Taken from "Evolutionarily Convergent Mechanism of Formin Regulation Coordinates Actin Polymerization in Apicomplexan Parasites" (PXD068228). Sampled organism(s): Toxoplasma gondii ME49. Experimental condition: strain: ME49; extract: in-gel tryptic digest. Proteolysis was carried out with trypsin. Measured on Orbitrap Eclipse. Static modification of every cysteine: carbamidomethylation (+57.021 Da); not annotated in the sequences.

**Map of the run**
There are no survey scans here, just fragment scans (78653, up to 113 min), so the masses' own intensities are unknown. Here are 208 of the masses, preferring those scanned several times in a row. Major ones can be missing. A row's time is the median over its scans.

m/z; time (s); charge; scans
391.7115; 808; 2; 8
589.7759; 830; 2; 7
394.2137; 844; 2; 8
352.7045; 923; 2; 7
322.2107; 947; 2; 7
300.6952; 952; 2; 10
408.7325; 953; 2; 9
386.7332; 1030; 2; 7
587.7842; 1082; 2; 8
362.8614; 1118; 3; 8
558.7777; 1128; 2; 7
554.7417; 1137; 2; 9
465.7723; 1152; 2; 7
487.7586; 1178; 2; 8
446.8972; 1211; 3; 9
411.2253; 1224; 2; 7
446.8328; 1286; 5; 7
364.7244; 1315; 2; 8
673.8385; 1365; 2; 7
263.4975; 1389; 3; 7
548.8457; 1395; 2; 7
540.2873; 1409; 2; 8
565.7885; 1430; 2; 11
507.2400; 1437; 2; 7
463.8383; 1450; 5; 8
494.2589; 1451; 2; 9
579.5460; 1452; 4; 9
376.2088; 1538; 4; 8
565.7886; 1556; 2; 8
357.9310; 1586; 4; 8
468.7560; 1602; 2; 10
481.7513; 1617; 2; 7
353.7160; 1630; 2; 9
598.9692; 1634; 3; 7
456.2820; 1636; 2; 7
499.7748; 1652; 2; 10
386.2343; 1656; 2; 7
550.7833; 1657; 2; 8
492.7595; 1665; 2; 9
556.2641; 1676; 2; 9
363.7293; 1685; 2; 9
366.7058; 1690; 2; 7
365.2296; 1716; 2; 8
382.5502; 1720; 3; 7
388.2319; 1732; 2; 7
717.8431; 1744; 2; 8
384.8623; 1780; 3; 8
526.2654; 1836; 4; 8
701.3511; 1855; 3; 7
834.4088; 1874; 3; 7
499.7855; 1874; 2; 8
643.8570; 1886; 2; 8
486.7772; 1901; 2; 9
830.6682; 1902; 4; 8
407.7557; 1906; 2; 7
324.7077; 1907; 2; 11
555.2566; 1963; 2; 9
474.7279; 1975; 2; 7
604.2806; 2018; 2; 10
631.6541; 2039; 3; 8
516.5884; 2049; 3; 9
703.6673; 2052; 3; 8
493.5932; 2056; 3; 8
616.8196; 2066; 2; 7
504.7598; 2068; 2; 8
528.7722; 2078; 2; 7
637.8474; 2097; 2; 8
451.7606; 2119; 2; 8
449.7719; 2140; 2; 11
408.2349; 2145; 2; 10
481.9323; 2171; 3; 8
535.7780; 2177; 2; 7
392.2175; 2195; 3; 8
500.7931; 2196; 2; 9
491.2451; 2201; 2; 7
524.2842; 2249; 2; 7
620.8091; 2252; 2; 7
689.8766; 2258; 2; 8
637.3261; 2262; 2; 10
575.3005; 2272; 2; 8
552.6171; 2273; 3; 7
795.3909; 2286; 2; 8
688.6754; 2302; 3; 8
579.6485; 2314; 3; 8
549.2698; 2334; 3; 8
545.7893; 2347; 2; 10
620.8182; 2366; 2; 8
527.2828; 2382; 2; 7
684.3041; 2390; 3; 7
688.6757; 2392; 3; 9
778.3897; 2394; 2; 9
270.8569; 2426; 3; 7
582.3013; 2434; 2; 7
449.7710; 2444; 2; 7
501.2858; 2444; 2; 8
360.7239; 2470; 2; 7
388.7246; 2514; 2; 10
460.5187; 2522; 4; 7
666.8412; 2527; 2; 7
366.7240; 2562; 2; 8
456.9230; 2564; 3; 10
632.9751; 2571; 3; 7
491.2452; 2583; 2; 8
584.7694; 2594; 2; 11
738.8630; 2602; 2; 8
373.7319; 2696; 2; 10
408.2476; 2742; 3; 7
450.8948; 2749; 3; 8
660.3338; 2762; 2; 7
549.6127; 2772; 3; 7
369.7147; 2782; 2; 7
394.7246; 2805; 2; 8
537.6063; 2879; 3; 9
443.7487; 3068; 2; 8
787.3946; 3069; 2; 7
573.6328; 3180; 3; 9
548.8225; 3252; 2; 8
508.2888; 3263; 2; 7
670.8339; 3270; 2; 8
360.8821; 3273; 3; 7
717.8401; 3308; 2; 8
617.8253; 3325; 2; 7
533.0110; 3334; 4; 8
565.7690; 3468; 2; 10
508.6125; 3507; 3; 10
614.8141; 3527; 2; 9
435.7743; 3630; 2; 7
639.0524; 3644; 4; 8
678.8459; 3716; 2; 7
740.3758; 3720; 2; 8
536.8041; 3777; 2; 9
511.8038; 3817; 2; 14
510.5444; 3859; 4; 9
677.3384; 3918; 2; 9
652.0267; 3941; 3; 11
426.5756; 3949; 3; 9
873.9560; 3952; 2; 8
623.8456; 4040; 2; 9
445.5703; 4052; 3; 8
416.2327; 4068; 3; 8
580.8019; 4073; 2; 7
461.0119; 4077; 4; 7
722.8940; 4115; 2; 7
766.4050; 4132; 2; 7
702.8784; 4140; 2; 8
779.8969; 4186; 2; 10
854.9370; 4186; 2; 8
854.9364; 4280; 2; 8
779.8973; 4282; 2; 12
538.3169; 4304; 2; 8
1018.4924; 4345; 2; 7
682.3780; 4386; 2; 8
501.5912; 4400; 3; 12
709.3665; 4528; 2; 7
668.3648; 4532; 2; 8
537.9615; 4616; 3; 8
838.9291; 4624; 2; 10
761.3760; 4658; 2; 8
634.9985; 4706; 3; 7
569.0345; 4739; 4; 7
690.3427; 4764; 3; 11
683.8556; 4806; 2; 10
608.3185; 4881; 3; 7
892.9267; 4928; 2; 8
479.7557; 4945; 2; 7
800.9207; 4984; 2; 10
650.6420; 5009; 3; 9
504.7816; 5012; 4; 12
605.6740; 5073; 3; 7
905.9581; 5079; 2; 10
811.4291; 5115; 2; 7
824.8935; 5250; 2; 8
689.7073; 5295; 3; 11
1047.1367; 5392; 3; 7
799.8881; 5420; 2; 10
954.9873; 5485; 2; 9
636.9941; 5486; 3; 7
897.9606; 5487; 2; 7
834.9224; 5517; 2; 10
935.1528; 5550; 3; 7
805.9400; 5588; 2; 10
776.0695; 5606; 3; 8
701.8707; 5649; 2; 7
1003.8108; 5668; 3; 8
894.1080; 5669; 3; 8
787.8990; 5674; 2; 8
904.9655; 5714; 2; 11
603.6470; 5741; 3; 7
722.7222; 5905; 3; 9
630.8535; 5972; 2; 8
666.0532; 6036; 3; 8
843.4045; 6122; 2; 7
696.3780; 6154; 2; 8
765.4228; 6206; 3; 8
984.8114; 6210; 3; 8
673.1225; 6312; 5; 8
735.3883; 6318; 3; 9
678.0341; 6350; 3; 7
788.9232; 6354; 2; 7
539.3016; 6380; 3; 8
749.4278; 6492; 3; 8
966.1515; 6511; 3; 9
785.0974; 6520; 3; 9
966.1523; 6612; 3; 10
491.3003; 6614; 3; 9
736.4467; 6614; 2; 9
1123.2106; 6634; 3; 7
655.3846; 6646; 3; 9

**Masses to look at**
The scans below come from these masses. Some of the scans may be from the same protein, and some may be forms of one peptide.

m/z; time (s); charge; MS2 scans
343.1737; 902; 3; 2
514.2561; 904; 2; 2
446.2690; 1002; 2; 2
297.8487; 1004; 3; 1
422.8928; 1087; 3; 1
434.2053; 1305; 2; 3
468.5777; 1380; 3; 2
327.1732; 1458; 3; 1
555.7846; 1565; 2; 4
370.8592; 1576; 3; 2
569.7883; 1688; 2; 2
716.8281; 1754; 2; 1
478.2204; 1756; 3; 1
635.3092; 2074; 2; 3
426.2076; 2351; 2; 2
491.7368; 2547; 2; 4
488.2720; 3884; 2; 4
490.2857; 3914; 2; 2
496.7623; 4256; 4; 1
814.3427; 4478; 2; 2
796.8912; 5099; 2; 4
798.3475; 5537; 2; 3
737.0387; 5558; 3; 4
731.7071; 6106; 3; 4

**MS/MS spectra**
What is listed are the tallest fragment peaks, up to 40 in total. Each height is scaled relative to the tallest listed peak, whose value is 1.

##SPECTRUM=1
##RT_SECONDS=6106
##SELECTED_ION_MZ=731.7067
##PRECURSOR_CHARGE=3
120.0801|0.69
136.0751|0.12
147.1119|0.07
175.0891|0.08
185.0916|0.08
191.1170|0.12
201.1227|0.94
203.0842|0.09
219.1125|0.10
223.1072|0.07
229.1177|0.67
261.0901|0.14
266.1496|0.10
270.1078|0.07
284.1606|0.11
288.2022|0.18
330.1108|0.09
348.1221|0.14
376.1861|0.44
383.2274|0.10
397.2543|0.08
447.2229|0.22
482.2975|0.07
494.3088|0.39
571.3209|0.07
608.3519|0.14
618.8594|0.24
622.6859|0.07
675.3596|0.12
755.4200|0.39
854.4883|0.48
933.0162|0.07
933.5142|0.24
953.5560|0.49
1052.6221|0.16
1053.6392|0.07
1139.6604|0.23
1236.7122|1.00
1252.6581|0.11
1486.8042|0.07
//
Proposed peptide: DLFAMESYPSVVVFNPHLK (almost certain, 99%)
Matched peaks: y11 at 1236.7122, a2 at 201.1227, F immonium at 120.0801, b2 at 229.1177, y8 at 953.5560, y7 at 854.4883, b3 at 376.1861, y4 at 494.3088, y6 at 755.4200, y11(2+) at 618.8594, y10 at 1139.6604, b4 at 447.2229, y9 at 1052.6221, int(ME) at 261.0901, y5 at 608.3519, int(MES) at 348.1221, Y immonium at 136.0751, int(FA-28) at 191.1170, int(PSV) at 284.1606, int(FA) at 219.1125, int(PSV-18) at 266.1496, int(PSVV) at 383.2274, int(AM) at 203.0842, int(MES-18) at 330.1108, int(AM-28) at 175.0891, y3 at 397.2543, int(PS) at 185.0916, y13 at 1486.8042, int(PSVVV) at 482.2975, y1 at 147.1119

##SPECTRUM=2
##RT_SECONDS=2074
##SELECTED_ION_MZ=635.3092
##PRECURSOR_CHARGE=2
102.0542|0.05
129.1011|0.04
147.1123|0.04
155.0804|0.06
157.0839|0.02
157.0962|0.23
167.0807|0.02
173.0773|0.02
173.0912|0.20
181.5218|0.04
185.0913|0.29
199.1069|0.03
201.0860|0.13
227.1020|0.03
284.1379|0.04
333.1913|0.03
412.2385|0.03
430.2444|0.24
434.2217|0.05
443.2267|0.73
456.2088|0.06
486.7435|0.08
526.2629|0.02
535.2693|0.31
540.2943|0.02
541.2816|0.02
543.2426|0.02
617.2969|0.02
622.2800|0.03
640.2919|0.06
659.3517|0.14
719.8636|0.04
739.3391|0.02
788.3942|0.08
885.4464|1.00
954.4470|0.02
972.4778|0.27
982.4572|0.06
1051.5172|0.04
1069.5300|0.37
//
Proposed peptide: AEPSPETQPWK (almost certain, 99%)
Matched peaks: y7 at 885.4464, y7(2+) at 443.2267, y9 at 1069.5300, y9(2+) at 535.2693, int(PS) at 185.0913, y8 at 972.4778, y3 at 430.2444, int(PS-28) at 157.0962, a2 at 173.0912, y5 at 659.3517, b2 at 201.0860, y8(2+) at 486.7435, y6 at 788.3942, int(PSPETQ) at 640.2919, int(PETQ) at 456.2088, y7-18(2+) at 434.2217, E immonium at 102.0542, int(PW) at 284.1379, y1 at 147.1123, y1-18 at 129.1011, y9-18 at 1051.5172, y2 at 333.1913, int(EP) at 227.1020, int(EP-28) at 199.1069, int(PS-18) at 167.0807, y9-18(2+) at 526.2629, y4-17 at 541.2816, int(PETQPW) at 739.3391, y4-18 at 540.2943

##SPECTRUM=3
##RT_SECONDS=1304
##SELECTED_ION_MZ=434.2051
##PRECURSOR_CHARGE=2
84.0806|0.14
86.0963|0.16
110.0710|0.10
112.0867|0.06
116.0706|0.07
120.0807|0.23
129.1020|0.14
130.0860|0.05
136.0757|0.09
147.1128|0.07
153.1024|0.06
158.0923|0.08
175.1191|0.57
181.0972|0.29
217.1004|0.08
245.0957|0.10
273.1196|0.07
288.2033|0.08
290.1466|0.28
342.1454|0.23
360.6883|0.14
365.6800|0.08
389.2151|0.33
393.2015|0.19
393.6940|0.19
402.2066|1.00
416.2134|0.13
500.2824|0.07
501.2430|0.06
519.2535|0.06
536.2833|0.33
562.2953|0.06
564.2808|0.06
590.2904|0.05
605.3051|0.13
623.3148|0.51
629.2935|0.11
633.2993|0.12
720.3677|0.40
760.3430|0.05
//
Proposed peptide: M[Oxidation]PSFVDR (almost certain, 99%)
Matched peaks: precursor-64(2+) at 402.2066, y1 at 175.1191, y5 at 623.3148, y6 at 720.3677, y4 at 536.2833, y3 at 389.2151, b2-64 at 181.0972, y2 at 290.1466, F immonium at 120.0807, y6(2+) at 360.6883, y5-18 at 605.3051, b6-64 at 629.2935, b2 at 245.0957, y1-17 at 158.0923, a2 at 217.1004, y2-17 at 273.1196, y4-17 at 519.2535, R-17 immonium at 112.0867

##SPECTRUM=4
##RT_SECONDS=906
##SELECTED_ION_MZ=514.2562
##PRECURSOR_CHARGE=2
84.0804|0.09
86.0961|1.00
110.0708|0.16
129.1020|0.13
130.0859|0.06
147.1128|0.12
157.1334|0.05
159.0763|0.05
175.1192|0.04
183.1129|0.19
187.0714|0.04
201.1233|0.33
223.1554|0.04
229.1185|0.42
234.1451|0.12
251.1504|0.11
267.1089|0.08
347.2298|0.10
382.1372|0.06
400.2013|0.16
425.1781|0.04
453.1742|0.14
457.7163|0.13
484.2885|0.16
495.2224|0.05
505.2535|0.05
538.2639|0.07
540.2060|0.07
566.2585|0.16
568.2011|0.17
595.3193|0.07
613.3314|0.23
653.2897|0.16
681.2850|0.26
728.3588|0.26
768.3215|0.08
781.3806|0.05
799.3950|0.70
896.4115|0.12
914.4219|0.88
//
Proposed peptide: LDADEHLSK (almost certain, 99%)
Matched peaks: L/I immonium at 86.0961, y8 at 914.4219, y7 at 799.3950, b2 at 229.1185, a2 at 201.1233, y6 at 728.3588, b6 at 681.2850, y5 at 613.3314, H immonium at 110.0708, a6 at 653.2897, y4 at 484.2885, y7(2+) at 400.2013, int(ADEH) at 453.1742, y8(2+) at 457.7163, y1-18 at 129.1020, y2 at 234.1451, y8-18 at 896.4115, y1 at 147.1128, int(HL) at 251.1504, y3 at 347.2298, K-17 immonium at 84.0804, int(EH) at 267.1089, y5-18 at 595.3193, y1-17 at 130.0859, int(DEH) at 382.1372, y7-18 at 781.3806, int(DA-28) at 159.0763, int(DEHL) at 495.2224, precursor-18(2+) at 505.2535, int(HL-28) at 223.1554, int(DA) at 187.0714

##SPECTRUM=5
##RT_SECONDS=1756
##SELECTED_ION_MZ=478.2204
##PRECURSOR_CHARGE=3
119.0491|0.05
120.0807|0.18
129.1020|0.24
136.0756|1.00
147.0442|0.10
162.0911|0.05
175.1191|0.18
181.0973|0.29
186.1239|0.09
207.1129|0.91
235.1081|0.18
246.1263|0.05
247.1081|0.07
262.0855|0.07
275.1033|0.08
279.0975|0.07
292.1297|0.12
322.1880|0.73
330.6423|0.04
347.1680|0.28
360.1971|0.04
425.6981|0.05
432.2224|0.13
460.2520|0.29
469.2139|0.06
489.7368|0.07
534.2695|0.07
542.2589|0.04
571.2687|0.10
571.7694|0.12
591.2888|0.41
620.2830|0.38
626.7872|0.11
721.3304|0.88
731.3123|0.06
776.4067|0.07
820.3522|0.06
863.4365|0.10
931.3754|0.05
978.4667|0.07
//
Proposed peptide: YQYDSGKGPDFR (almost certain, 99%)
Matched peaks: Y immonium at 136.0756, y2 at 322.1880, y5 at 591.2888, y1 at 175.1191, F immonium at 120.0807, y8(2+) at 432.2224, b2 at 292.1297, y10(2+) M+1 at 571.7694, y11-17(2+) at 626.7872, y8 at 863.4365, y10(2+) at 571.2687, int(GK) at 186.1239, b2-17 at 275.1033, y9 at 978.4667, int(YD) at 279.0975, y7 at 776.4067, y4 at 534.2695, y9(2+) at 489.7368, y6(2+) at 360.1971

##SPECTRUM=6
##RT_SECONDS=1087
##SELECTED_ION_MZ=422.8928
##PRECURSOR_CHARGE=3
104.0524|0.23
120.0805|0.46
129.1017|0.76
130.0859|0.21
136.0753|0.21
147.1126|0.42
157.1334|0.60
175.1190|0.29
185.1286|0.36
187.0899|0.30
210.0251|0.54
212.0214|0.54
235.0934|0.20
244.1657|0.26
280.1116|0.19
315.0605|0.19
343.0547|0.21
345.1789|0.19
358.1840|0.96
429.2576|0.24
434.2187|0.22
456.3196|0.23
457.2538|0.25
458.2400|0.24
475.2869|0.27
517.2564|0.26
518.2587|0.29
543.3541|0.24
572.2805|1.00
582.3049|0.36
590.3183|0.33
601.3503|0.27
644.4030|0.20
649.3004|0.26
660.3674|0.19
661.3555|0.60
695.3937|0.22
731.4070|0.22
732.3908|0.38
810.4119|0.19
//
Proposed peptide: RSNVDLCFKK (almost certain, 99%)
Matched peaks: b5 at 572.2805, b3 at 358.1840, y1-18 at 129.1017, F immonium at 120.0805, y1 at 147.1126, y4 at 582.3049, b4 at 457.2538, a4 at 429.2576, y5 at 695.3937, y1-17 at 130.0859, y6 at 810.4119

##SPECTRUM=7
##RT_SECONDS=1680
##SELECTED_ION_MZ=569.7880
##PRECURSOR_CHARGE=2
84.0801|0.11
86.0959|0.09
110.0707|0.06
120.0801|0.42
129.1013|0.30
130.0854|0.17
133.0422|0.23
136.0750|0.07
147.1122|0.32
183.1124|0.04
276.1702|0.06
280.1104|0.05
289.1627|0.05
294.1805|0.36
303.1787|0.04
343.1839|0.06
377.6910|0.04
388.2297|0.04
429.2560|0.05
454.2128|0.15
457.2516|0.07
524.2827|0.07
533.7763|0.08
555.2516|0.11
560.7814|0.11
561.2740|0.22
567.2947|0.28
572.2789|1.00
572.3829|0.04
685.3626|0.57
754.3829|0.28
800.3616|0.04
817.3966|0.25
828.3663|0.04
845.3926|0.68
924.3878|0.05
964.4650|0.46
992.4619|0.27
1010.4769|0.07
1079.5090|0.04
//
Relative to scan 6, this peptide measures about 128.10 Da lighter. The peaks in common include that scan's b4, b5 and y1. Shifted by that mass: that scan's y4 to 454.2128 (y3 here), y5 to 567.2947 (y4 here).
Proposed peptide: RSNVDLCFK (almost certain, 99%)
Matched peaks: b5 at 572.2789, b7 at 845.3926, b6 at 685.3626, a8 at 964.4650, F immonium at 120.0801, y2 at 294.1805, y1 at 147.1122, y1-18 at 129.1013, y4 at 567.2947, b8 at 992.4619, a7 at 817.3966, C(cam) immonium at 133.0422, precursor-17(2+) at 561.2740, y1-17 at 130.0854, y3 at 454.2128, K-17 immonium at 84.0801, precursor-18(2+) at 560.7814, b5-17 at 555.2516, L/I immonium at 86.0959, b4 at 457.2516, b6(2+) at 343.1839, y2-18 at 276.1702, a4 at 429.2560, b7-17 at 828.3663

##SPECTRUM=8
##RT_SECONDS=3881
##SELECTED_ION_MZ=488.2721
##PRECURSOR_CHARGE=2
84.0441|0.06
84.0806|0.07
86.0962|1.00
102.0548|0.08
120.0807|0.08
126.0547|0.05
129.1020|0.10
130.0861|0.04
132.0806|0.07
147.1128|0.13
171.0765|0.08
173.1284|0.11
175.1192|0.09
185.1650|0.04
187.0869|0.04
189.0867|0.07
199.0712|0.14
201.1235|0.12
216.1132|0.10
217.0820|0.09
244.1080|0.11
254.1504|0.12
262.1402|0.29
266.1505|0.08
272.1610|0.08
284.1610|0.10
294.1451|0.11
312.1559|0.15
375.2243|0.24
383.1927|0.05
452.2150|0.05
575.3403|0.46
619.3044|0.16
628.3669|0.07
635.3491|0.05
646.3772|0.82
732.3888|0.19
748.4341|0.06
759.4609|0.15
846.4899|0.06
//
Proposed peptide: ESIASLLDK (almost certain, 99%)
Matched peaks: L/I immonium at 86.0962, y6 at 646.3772, y5 at 575.3403, y2 at 262.1402, y3 at 375.2243, b3-18 at 312.1559, y7 at 759.4609, b2-18 at 199.0712, y1 at 147.1128, int(SIA-18) at 254.1504, int(SI) at 201.1235, int(SI-28) at 173.1284, y1-18 at 129.1020, b2 at 217.0820, a1 at 102.0548, int(SIA) at 272.1610, a2 at 189.0867, y6-18 at 628.3669, K-17 immonium at 84.0806, E-18 immonium at 84.0441, y8 at 846.4899, b4-18 at 383.1927, y1-17 at 130.0861

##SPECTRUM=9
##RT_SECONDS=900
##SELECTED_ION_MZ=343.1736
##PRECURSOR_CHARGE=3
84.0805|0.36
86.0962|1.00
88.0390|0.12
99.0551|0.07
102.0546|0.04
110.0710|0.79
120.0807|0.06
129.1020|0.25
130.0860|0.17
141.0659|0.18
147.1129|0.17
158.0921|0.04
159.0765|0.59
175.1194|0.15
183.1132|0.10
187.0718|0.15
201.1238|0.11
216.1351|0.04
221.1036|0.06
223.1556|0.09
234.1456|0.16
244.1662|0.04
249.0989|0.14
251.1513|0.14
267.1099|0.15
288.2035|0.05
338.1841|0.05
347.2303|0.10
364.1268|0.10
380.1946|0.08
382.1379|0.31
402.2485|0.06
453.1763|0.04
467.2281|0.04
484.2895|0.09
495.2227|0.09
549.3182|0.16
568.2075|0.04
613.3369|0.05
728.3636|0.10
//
Same neutral mass as scan 4, at another charge and at about the same time. Shared peaks include scan 4's y1, y2, y3, y4, y5 and y6.
Proposed peptide: LDADEHLSK (almost certain, 99%)
Matched peaks: L/I immonium at 86.0962, H immonium at 110.0710, int(DA-28) at 159.0765, K-17 immonium at 84.0805, int(DEH) at 382.1379, y1-18 at 129.1020, y1 at 147.1129, y1-17 at 130.0860, y2 at 234.1456, int(EH) at 267.1099, int(DA) at 187.0718, int(EH-18) at 249.0989, int(HL) at 251.1513, D immonium at 88.0390, a2 at 201.1238, y6 at 728.3636, y3 at 347.2303, int(DEH-18) at 364.1268, int(DEHL) at 495.2227, y4 at 484.2895, int(HL-28) at 223.1556, int(EHL) at 380.1946, int(HLS) at 338.1841, y5 at 613.3369, y2-18 at 216.1351, int(EHLS) at 467.2281, int(ADEH) at 453.1763, E immonium at 102.0546

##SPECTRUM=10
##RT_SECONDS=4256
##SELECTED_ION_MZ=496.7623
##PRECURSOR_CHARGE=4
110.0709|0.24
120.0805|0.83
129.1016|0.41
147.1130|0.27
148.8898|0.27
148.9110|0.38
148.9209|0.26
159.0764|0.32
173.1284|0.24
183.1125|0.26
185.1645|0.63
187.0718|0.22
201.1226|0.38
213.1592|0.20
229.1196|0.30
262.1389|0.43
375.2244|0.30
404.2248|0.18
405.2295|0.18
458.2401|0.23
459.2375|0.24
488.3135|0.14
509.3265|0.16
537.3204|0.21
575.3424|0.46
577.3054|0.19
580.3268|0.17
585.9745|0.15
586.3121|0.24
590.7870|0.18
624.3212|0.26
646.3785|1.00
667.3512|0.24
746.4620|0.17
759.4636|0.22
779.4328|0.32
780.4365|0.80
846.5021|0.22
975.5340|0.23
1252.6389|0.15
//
Compared with scan 8, the neutral mass is about 1008.49 Da heavier. Recurring here: scan 8's y1, y2, y3, y5, y6, y7 and y8.
Proposed peptide: LDADEHLSKESIASLLDK (almost certain, 99%)
Matched peaks: y6 at 646.3785, y5 at 575.3424, y2 at 262.1389, y1-18 at 129.1016, a2 at 201.1226, y3 at 375.2244, b2 at 229.1196, y1 at 147.1130, y17(3+) at 624.3212, H immonium at 110.0709, y16(3+) M+1 at 586.3121, y9 at 975.5340, y8 at 846.5021, y7 at 759.4636, y16(3+) at 585.9745, y4 at 488.3135

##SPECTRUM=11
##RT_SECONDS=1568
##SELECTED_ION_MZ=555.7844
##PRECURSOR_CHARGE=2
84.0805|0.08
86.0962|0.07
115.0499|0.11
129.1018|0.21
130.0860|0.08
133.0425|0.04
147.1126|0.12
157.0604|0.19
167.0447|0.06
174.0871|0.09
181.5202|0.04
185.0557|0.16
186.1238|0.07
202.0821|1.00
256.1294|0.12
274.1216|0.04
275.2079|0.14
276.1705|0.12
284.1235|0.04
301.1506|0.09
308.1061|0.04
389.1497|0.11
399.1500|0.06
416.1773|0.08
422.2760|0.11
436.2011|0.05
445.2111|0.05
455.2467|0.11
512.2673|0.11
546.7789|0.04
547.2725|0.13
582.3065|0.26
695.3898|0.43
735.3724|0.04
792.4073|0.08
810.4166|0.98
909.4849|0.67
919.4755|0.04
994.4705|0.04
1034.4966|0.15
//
Compared with scan 6, the neutral mass is about 156.10 Da lighter. Shared peaks include that scan's y1, y4, y5 and y6. Shifted by that mass: scan 6's b3 to 202.0821 (b2 here), b4 to 301.1506 (b3 here), b5 to 416.1773 (b4 here).
Proposed peptide: SNVDLCFKK (almost certain, 99%)
Matched peaks: b2 at 202.0821, y6 at 810.4166, y7 at 909.4849, y5 at 695.3898, y4 at 582.3065, y1-18 at 129.1018, b2-17 at 185.0557, y2 at 275.2079, precursor-17(2+) at 547.2725, int(FK) at 276.1705, y1 at 147.1126, int(DLC) at 389.1497, y7(2+) at 455.2467, y3 at 422.2760, y8(2+) at 512.2673, b3 at 301.1506, a2 at 174.0871, K-17 immonium at 84.0805, b4 at 416.1773, y6-18 at 792.4073, y1-17 at 130.0860, L/I immonium at 86.0962, b4-17 at 399.1500, int(CFK) at 436.2011, precursor-18(2+) at 546.7789, b3-17 at 284.1235, C(cam) immonium at 133.0425, int(LC) at 274.1216, int(CF) at 308.1061

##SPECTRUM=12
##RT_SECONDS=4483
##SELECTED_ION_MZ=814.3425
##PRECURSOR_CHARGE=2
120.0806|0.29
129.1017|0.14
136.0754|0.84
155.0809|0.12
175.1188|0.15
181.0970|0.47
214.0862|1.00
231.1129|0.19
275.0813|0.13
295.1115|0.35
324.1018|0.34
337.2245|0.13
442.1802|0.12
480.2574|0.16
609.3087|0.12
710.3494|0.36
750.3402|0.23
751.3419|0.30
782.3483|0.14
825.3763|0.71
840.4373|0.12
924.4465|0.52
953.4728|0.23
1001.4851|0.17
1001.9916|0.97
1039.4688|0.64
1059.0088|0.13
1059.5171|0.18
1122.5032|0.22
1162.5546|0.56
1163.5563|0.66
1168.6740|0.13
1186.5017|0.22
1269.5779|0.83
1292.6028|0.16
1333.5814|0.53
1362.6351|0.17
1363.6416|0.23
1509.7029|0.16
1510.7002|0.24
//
Proposed peptide: FM[Oxidation]FM[Oxidation]DVDTETGFR (almost certain, 99%)
Matched peaks: y11-64 at 1269.5779, y7 at 825.3763, y9 at 1039.4688, y11 at 1333.5814, y8 at 924.4465, y6 at 710.3494, b2 at 295.1115, F immonium at 120.0806, y10-64 at 1122.5032, y10 at 1186.5017, b2-64 at 231.1129, y4 at 480.2574, y1 at 175.1188, precursor-64(2+) at 782.3483, b3 at 442.1802, y5 at 609.3087
Probable co-eluting peptide: YCNPGPLQFAEPAKDYYYSR, 3+, precursor 813.71. Ions: b2 at 324.1018, y5 at 751.3419, y9 at 1162.5546, y11 at 1362.6351, y12 at 1509.7029

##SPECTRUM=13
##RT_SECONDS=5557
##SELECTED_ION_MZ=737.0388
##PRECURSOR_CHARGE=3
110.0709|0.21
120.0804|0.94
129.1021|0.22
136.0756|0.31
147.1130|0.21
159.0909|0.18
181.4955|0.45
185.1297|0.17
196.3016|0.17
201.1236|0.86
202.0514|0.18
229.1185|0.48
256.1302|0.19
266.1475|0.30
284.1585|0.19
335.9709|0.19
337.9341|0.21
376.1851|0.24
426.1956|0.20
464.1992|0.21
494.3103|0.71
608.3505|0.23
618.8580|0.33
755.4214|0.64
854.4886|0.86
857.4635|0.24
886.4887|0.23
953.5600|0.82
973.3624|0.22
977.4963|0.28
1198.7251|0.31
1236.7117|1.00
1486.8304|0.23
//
Relative to scan 1, this peptide measures about 16.00 Da heavier. Recurring here: that scan's y1, y4, y5, y6, y7, y8, y11 and y11(2+).
Proposed peptide: DLFAM[Oxidation]ESYPSVVVFNPHLK (almost certain, 99%)
Matched peaks: y11 at 1236.7117, F immonium at 120.0804, y7 at 854.4886, a2 at 201.1236, y8 at 953.5600, y4 at 494.3103, y6 at 755.4214, b2 at 229.1185, y11(2+) at 618.8580, Y immonium at 136.0756, b3 at 376.1851, y5 at 608.3505, y1-18 at 129.1021, H immonium at 110.0709, y1 at 147.1130, int(PSV) at 284.1585

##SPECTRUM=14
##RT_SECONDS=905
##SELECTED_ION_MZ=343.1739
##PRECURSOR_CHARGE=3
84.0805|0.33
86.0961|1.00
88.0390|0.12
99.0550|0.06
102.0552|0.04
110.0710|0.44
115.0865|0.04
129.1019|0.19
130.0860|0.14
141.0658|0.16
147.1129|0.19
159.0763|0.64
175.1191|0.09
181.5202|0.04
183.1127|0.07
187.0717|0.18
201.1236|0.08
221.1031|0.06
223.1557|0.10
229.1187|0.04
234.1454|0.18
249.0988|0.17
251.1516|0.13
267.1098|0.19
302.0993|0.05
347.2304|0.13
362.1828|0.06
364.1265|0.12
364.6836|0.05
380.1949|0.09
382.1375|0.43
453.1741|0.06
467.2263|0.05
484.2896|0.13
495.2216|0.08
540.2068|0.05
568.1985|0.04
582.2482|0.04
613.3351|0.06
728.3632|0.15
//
Same precursor as scan 9 and at about the same time. Recurring here: that scan's y1, y2, y3, y4, y5 and y6.
Proposed peptide: LDADEHLSK (almost certain, 99%)
Matched peaks: L/I immonium at 86.0961, int(DA-28) at 159.0763, H immonium at 110.0710, int(DEH) at 382.1375, K-17 immonium at 84.0805, int(EH) at 267.1098, y1-18 at 129.1019, y1 at 147.1129, int(DA) at 187.0717, y2 at 234.1454, int(EH-18) at 249.0988, y6 at 728.3632, y1-17 at 130.0860, int(HL) at 251.1516, y3 at 347.2304, y4 at 484.2896, D immonium at 88.0390, int(DEH-18) at 364.1265, int(HL-28) at 223.1557, int(EHL) at 380.1949, a2 at 201.1236, int(DEHL) at 495.2216, y5 at 613.3351, int(ADEH) at 453.1741, int(EHL-18) at 362.1828, int(DAD) at 302.0993, y6(2+) at 364.6836, int(EHLS) at 467.2263, b2 at 229.1187, E immonium at 102.0552

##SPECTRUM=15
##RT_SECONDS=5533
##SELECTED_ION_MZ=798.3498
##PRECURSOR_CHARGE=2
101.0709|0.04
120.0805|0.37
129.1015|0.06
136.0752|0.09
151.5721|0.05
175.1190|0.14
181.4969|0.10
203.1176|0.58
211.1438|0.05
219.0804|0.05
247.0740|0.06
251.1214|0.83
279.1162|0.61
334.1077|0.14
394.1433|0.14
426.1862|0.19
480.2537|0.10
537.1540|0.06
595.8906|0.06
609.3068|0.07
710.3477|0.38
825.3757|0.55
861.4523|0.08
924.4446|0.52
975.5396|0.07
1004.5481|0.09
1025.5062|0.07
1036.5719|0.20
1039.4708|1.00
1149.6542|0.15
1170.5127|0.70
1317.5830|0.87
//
Relative to scan 12, the neutral mass is about 31.99 Da lighter. The peaks in common include that scan's y1, y4, y5, y6, y7, y8 and y9.
Proposed peptide: FMFMDVDTETGFR (almost certain, 99%)
Matched peaks: y9 at 1039.4708, y11 at 1317.5830, a2 at 251.1214, y10 at 1170.5127, b2 at 279.1162, y7 at 825.3757, y8 at 924.4446, y6 at 710.3477, F immonium at 120.0805, b3 at 426.1862, y1 at 175.1190, int(FMD) at 394.1433, y4 at 480.2537, y5 at 609.3068, int(MD) at 247.0740, int(MD-28) at 219.0804

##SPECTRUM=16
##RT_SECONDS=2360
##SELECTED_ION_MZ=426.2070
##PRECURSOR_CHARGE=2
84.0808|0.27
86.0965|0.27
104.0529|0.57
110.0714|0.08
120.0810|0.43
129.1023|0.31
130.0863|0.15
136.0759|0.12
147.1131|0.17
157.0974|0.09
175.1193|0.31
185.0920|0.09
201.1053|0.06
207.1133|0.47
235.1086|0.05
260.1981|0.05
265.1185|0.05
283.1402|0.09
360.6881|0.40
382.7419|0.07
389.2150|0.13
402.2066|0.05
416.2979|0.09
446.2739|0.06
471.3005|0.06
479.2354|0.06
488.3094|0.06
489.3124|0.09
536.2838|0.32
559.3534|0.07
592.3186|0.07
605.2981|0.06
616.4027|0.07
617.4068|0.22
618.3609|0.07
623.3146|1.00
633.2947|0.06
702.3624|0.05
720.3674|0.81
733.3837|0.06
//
Against scan 3, this peptide measures about 16.00 Da lighter. The peaks in common include that scan's y1, y3, y4, y5, y6 and y6(2+).
Proposed peptide: MPSFVDR (almost certain, 99%)
Matched peaks: y5 at 623.3146, y6 at 720.3674, M immonium at 104.0529, int(SF-28) at 207.1133, F immonium at 120.0810, y6(2+) at 360.6881, y4 at 536.2838, y1 at 175.1193, y3 at 389.2150, int(PS) at 185.0920, int(PS-28) at 157.0974, a2 at 201.1053, int(SF) at 235.1086, y6-18 at 702.3624

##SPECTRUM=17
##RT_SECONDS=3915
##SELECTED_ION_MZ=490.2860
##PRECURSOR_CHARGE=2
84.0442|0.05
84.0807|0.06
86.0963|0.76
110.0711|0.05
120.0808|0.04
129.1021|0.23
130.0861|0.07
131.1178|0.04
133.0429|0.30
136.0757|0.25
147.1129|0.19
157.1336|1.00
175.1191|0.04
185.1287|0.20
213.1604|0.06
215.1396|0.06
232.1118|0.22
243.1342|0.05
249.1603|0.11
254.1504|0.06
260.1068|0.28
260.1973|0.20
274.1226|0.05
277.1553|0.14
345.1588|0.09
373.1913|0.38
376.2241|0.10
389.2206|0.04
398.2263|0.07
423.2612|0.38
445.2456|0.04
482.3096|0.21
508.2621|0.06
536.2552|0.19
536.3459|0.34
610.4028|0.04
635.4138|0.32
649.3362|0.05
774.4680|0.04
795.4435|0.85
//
Proposed peptide: ALCVIYLK (almost certain, 99%)
Matched peaks: a2 at 157.1336, y6 at 795.4435, L/I immonium at 86.0963, int(LCV) at 373.1913, y3 at 423.2612, y4 at 536.3459, y5 at 635.4138, C(cam) immonium at 133.0429, int(CV) at 260.1068, Y immonium at 136.0757, y1-18 at 129.1021, int(CV-28) at 232.1118, b2 at 185.1287, y2 at 260.1973, int(CVIY) at 536.2552, y1 at 147.1129, int(IY) at 277.1553, int(IY-28) at 249.1603, int(VIY) at 376.2241, b3 at 345.1588, y6(2+) at 398.2263, y1-17 at 130.0861, K-17 immonium at 84.0807, int(VI) at 213.1604, int(LC) at 274.1226

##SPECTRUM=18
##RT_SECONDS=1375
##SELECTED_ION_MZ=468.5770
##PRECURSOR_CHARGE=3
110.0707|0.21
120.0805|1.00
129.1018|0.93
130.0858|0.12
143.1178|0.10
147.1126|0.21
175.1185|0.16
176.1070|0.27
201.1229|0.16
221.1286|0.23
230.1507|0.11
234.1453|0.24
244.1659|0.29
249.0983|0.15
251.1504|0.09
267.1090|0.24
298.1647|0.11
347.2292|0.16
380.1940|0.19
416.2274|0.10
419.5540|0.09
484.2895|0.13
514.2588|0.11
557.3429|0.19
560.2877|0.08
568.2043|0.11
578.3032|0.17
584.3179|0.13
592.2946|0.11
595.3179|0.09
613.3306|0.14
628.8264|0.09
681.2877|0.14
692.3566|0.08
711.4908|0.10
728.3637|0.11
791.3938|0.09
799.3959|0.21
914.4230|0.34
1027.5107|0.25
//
Against scan 14, the neutral mass is about 376.21 Da heavier. The peaks in common include that scan's y1, y2, y3, y4, y5 and y6.
Proposed peptide: FTKLDADEHLSK (almost certain, 99%)
Matched peaks: F immonium at 120.0805, y1-18 at 129.1018, y8 at 914.4230, y9 at 1027.5107, y2 at 234.1453, int(EH) at 267.1090, a2 at 221.1286, y1 at 147.1126, H immonium at 110.0707, y7 at 799.3959, int(EHL) at 380.1940, y10(2+) at 578.3032, int(LS) at 201.1229, y3 at 347.2292, int(EH-18) at 249.0983, y5 at 613.3306, y4 at 484.2895, y1-17 at 130.0858, int(TK) at 230.1507, y9(2+) at 514.2588, y6 at 728.3637, y5-18(2+) at 298.1647, int(HL) at 251.1504, b7 at 791.3938, y11(2+) at 628.8264, y11(3+) at 419.5540, y5-18 at 595.3179

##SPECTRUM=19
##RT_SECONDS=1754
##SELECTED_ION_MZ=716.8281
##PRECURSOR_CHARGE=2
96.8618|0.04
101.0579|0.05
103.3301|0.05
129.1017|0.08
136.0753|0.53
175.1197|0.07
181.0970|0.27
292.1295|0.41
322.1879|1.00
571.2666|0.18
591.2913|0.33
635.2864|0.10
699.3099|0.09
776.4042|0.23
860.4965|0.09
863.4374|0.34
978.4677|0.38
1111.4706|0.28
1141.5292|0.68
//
The same neutral mass as scan 5, in a different charge state and at about the same time. Shared peaks include that scan's b2, y1, y2, y5, y7, y8, y9 and y10(2+).
Proposed peptide: YQYDSGKGPDFR (almost certain, 99%)
Matched peaks: y2 at 322.1879, y10 at 1141.5292, Y immonium at 136.0753, b2 at 292.1295, y9 at 978.4677, y8 at 863.4374, y5 at 591.2913, b10 at 1111.4706, y7 at 776.4042, y10(2+) at 571.2666, y1 at 175.1197

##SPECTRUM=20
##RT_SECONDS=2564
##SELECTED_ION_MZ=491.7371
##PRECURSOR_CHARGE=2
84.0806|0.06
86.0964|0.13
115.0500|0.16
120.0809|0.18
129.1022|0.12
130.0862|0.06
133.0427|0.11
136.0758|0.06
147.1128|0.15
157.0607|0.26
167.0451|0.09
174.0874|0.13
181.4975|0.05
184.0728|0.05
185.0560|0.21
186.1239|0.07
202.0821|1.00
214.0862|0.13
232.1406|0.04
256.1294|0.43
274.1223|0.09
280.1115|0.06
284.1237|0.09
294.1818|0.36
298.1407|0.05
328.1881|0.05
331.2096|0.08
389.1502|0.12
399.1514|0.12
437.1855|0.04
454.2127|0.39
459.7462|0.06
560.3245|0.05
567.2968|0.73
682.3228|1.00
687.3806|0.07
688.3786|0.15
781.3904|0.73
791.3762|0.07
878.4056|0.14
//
Compared with scan 11, this peptide measures about 128.09 Da lighter. Shared peaks include scan 11's b2 and y1. Shifted by that mass: scan 11's y3 to 294.1818 (y2 here), y4 to 454.2127 (y3 here), y5 to 567.2968 (y4 here), y6 to 682.3228 (y5 here), y7 to 781.3904 (y6 here).
Proposed peptide: SNVDLCFK (almost certain, 99%)
Matched peaks: y5 at 682.3228, b2 at 202.0821, y4 at 567.2968, y6 at 781.3904, y3 at 454.2127, y2 at 294.1818, b2-17 at 185.0560, F immonium at 120.0809, y1 at 147.1128, y7-17 at 878.4056, a2 at 174.0874, L/I immonium at 86.0964, int(DLC) at 389.1502, y1-18 at 129.1022, b4-17 at 399.1514, C(cam) immonium at 133.0427, int(LC) at 274.1223, b3-17 at 284.1237, K-17 immonium at 84.0806, y1-17 at 130.0862, int(VDL) at 328.1881, b2-18 at 184.0728, y3-17 at 437.1855

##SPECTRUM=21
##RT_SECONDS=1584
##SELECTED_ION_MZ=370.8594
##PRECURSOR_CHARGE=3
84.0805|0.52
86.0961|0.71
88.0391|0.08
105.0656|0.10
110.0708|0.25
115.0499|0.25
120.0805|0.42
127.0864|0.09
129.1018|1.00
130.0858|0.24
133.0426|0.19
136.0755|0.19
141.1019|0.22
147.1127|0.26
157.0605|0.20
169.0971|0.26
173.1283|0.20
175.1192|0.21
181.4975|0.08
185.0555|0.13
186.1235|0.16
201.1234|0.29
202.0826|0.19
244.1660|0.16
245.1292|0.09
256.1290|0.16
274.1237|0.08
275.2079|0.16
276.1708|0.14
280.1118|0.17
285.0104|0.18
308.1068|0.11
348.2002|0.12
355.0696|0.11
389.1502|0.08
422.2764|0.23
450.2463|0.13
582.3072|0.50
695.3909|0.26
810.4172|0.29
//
The same neutral mass as scan 11, at another charge and at about the same time. Recurring here: that scan's b2, y1, y2, y3, y4, y5 and y6.
Proposed peptide: SNVDLCFKK (almost certain, 99%)
Matched peaks: y1-18 at 129.1018, L/I immonium at 86.0961, K-17 immonium at 84.0805, y4 at 582.3072, F immonium at 120.0805, y6 at 810.4172, y1 at 147.1127, y5 at 695.3909, y1-17 at 130.0858, y3 at 422.2764, C(cam) immonium at 133.0426, b2 at 202.0826, y2 at 275.2079, b2-17 at 185.0555, y5(2+) at 348.2002, D immonium at 88.0391, int(DLC) at 389.1502

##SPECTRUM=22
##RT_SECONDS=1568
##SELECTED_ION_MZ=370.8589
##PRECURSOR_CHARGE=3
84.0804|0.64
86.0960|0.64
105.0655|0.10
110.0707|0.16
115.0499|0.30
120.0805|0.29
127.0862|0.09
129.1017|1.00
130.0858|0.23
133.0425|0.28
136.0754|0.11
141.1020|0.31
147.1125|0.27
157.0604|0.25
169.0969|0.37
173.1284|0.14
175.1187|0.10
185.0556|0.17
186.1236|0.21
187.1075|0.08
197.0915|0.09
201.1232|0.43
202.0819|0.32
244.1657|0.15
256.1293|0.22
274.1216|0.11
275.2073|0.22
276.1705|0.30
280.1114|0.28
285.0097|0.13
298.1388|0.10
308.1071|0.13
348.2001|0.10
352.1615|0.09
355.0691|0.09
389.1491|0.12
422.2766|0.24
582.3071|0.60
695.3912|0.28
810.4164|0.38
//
The same neutral mass as scan 11, at another charge and at about the same time. Shared peaks include that scan's b2, y1, y2, y3, y4, y5 and y6.
Proposed peptide: SNVDLCFKK (almost certain, 99%)
Matched peaks: y1-18 at 129.1017, K-17 immonium at 84.0804, L/I immonium at 86.0960, y4 at 582.3071, y6 at 810.4164, b2 at 202.0819, F immonium at 120.0805, y5 at 695.3912, C(cam) immonium at 133.0425, y1 at 147.1125, y3 at 422.2766, y1-17 at 130.0858, y2 at 275.2073, b2-17 at 185.0556, int(DLC) at 389.1491, y5(2+) at 348.2001

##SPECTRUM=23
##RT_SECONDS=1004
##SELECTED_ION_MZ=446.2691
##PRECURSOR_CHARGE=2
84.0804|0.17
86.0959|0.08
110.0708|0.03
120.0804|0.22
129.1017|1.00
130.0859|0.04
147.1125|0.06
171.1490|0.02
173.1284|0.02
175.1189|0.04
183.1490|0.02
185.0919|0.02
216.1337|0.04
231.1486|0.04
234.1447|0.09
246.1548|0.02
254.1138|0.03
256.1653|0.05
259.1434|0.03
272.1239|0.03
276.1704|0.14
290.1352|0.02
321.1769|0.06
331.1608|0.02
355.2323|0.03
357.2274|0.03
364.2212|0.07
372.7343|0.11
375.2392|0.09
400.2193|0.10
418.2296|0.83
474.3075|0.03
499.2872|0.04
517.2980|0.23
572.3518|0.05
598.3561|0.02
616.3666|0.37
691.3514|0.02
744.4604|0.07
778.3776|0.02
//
Proposed peptide: FKVVPSSK (almost certain, 99%)
Matched peaks: y1-18 at 129.1017, y4 at 418.2296, y6 at 616.3666, y5 at 517.2980, F immonium at 120.0804, K-17 immonium at 84.0804, b2 at 276.1704, y7(2+) at 372.7343, y4-18 at 400.2193, y2 at 234.1447, b3 at 375.2392, y7-17(2+) at 364.2212, y7 at 744.4604, y3 at 321.1769, y1 at 147.1125, y5-18 at 499.2872, y1-17 at 130.0859, y2-18 at 216.1337, b3-18 at 357.2274, int(PSS) at 272.1239, b2-17 at 259.1434, int(PSS-18) at 254.1138, b4 at 474.3075, int(PS) at 185.0919, y6-18 at 598.3561

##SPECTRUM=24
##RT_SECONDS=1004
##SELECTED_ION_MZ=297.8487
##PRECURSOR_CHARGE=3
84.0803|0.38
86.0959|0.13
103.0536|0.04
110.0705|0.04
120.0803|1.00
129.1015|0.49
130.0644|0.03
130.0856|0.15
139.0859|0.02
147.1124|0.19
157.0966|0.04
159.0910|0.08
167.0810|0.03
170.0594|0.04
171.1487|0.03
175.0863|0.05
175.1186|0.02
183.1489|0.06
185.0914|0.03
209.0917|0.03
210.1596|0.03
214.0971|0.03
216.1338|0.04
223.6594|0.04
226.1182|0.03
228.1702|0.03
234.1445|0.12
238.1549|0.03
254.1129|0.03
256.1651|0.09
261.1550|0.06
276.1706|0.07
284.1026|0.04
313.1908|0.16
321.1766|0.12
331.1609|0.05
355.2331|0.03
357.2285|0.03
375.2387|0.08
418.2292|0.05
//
The same neutral mass as scan 23, in a different charge state and at about the same time. Recurring here: scan 23's b2, b3, y1, y2, y3 and y4.
Proposed peptide: FKVVPSSK (almost certain, 99%)
Matched peaks: F immonium at 120.0803, y1-18 at 129.1015, K-17 immonium at 84.0803, y1 at 147.1124, y1-17 at 130.0856, y2 at 234.1445, y3 at 321.1766, b3 at 375.2387, b2 at 276.1706, y4 at 418.2292, y2-18 at 216.1338, int(PS-28) at 157.0966, int(PS-18) at 167.0810, int(PS) at 185.0914, b3-18 at 357.2285, int(KV) at 228.1702

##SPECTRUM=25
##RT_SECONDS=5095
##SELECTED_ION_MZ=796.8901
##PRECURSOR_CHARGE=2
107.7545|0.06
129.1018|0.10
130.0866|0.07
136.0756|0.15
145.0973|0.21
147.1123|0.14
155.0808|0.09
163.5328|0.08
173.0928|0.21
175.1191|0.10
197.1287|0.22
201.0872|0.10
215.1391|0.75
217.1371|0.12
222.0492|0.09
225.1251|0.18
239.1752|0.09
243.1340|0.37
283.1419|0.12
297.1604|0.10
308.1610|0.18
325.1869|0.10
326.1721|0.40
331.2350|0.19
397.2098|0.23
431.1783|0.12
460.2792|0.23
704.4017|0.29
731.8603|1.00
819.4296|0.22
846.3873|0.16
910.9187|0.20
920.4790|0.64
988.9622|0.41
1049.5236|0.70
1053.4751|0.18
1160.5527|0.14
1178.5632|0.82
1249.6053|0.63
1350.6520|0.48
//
Proposed peptide: ELTAEETDMLEALK (almost certain, 99%)
Matched peaks: y10 at 1178.5632, a2 at 215.1391, y9 at 1049.5236, y8 at 920.4790, y11 at 1249.6053, y12 at 1350.6520, b3-18 at 326.1721, b2 at 243.1340, y6 at 704.4017, b4-18 at 397.2098, y4 at 460.2792, y7 at 819.4296, int(TA-28) at 145.0973, int(TA) at 173.0928, y3 at 331.2350, b2-18 at 225.1251, y10-18 at 1160.5527, y1 at 147.1123, int(TAEE) at 431.1783, y1-18 at 129.1018, int(AE) at 201.0872, int(TA-18) at 155.0808, y1-17 at 130.0866

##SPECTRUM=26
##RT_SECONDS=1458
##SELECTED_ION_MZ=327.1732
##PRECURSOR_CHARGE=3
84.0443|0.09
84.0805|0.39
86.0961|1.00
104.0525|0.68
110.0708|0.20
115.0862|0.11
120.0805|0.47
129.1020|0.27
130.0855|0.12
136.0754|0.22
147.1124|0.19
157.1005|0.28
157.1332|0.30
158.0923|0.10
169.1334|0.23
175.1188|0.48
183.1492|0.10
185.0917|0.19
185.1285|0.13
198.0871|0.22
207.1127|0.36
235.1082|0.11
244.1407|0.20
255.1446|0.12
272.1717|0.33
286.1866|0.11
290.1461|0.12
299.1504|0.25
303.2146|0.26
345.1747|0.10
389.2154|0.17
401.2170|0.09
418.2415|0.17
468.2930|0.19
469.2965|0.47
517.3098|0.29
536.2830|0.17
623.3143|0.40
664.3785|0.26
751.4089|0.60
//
Compared with scan 16, the neutral mass is about 128.10 Da heavier. Shifted by that mass: that scan's y1 to 303.2146 (y2 here), y3 to 517.3098 (y4 here), y4 to 664.3785 (y5 here), y5 to 751.4089 (y6 here).
Proposed peptide: MPSFVDRK (almost certain, 99%)
Matched peaks: M immonium at 104.0525, y6 at 751.4089, F immonium at 120.0805, K-17 immonium at 84.0805, y4 at 517.3098, y1-18 at 129.1020, y5 at 664.3785, y2 at 303.2146, y1 at 147.1124, y3 at 418.2415, y1-17 at 130.0855, y2-17 at 286.1866, y3-17 at 401.2170

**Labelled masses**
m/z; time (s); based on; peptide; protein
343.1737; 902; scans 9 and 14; LDADEHLSK; Thioredoxin, putative (A0A125YN61)
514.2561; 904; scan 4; LDADEHLSK; Thioredoxin, putative (A0A125YN61)
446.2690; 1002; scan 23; FKVVPSSK; Thioredoxin, putative (A0A125YN61)
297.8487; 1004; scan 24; FKVVPSSK; Thioredoxin, putative (A0A125YN61)
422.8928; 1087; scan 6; RSNVDLCFKK; Thioredoxin, putative (A0A125YN61)
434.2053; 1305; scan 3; M[Oxidation]PSFVDR; Thioredoxin, putative (A0A125YN61)
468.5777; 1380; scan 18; FTKLDADEHLSK; Thioredoxin, putative (A0A125YN61)
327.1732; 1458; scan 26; MPSFVDRK; Thioredoxin, putative (A0A125YN61)
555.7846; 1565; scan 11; SNVDLCFKK; Thioredoxin, putative (A0A125YN61)
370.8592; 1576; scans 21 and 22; SNVDLCFKK; Thioredoxin, putative (A0A125YN61)
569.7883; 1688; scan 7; RSNVDLCFK; Thioredoxin, putative (A0A125YN61)
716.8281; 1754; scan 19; YQYDSGKGPDFR; Thioredoxin, putative (A0A125YN61)
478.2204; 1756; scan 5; YQYDSGKGPDFR; Thioredoxin, putative (A0A125YN61)
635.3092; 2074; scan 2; AEPSPETQPWK; Thioredoxin, putative (A0A125YN61)
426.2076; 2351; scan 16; MPSFVDR; Thioredoxin, putative (A0A125YN61)
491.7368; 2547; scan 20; SNVDLCFK; Thioredoxin, putative (A0A125YN61)
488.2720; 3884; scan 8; ESIASLLDK; Thioredoxin, putative (A0A125YN61)
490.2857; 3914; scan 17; ALCVIYLK; Thioredoxin, putative (A0A125YN61)
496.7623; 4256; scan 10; LDADEHLSKESIASLLDK; Thioredoxin, putative (A0A125YN61)
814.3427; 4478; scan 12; FM[Oxidation]FM[Oxidation]DVDTETGFR; Thioredoxin, putative (A0A125YN61)
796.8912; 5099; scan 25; ELTAEETDMLEALK; Thioredoxin, putative (A0A125YN61)
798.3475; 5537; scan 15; FMFMDVDTETGFR; Thioredoxin, putative (A0A125YN61)
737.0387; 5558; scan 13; DLFAM[Oxidation]ESYPSVVVFNPHLK; Thioredoxin, putative (A0A125YN61)
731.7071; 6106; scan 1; DLFAMESYPSVVVFNPHLK; Thioredoxin, putative (A0A125YN61)

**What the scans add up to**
- Scans 1, 2, 3, 4, 5, 6, 7, 8, 9, 10, 11, 12, 13, 14, 15, 16, 17, 18, 19, 20, 21, 22, 23, 24, 25 and 26: 17 peptides of Thioredoxin, putative (TGME49_209950, A0A125YN61). These scans cover residues 262-272, 282-291, 295-302, 306-363, 366-386 and 394-409 of its 424 residues.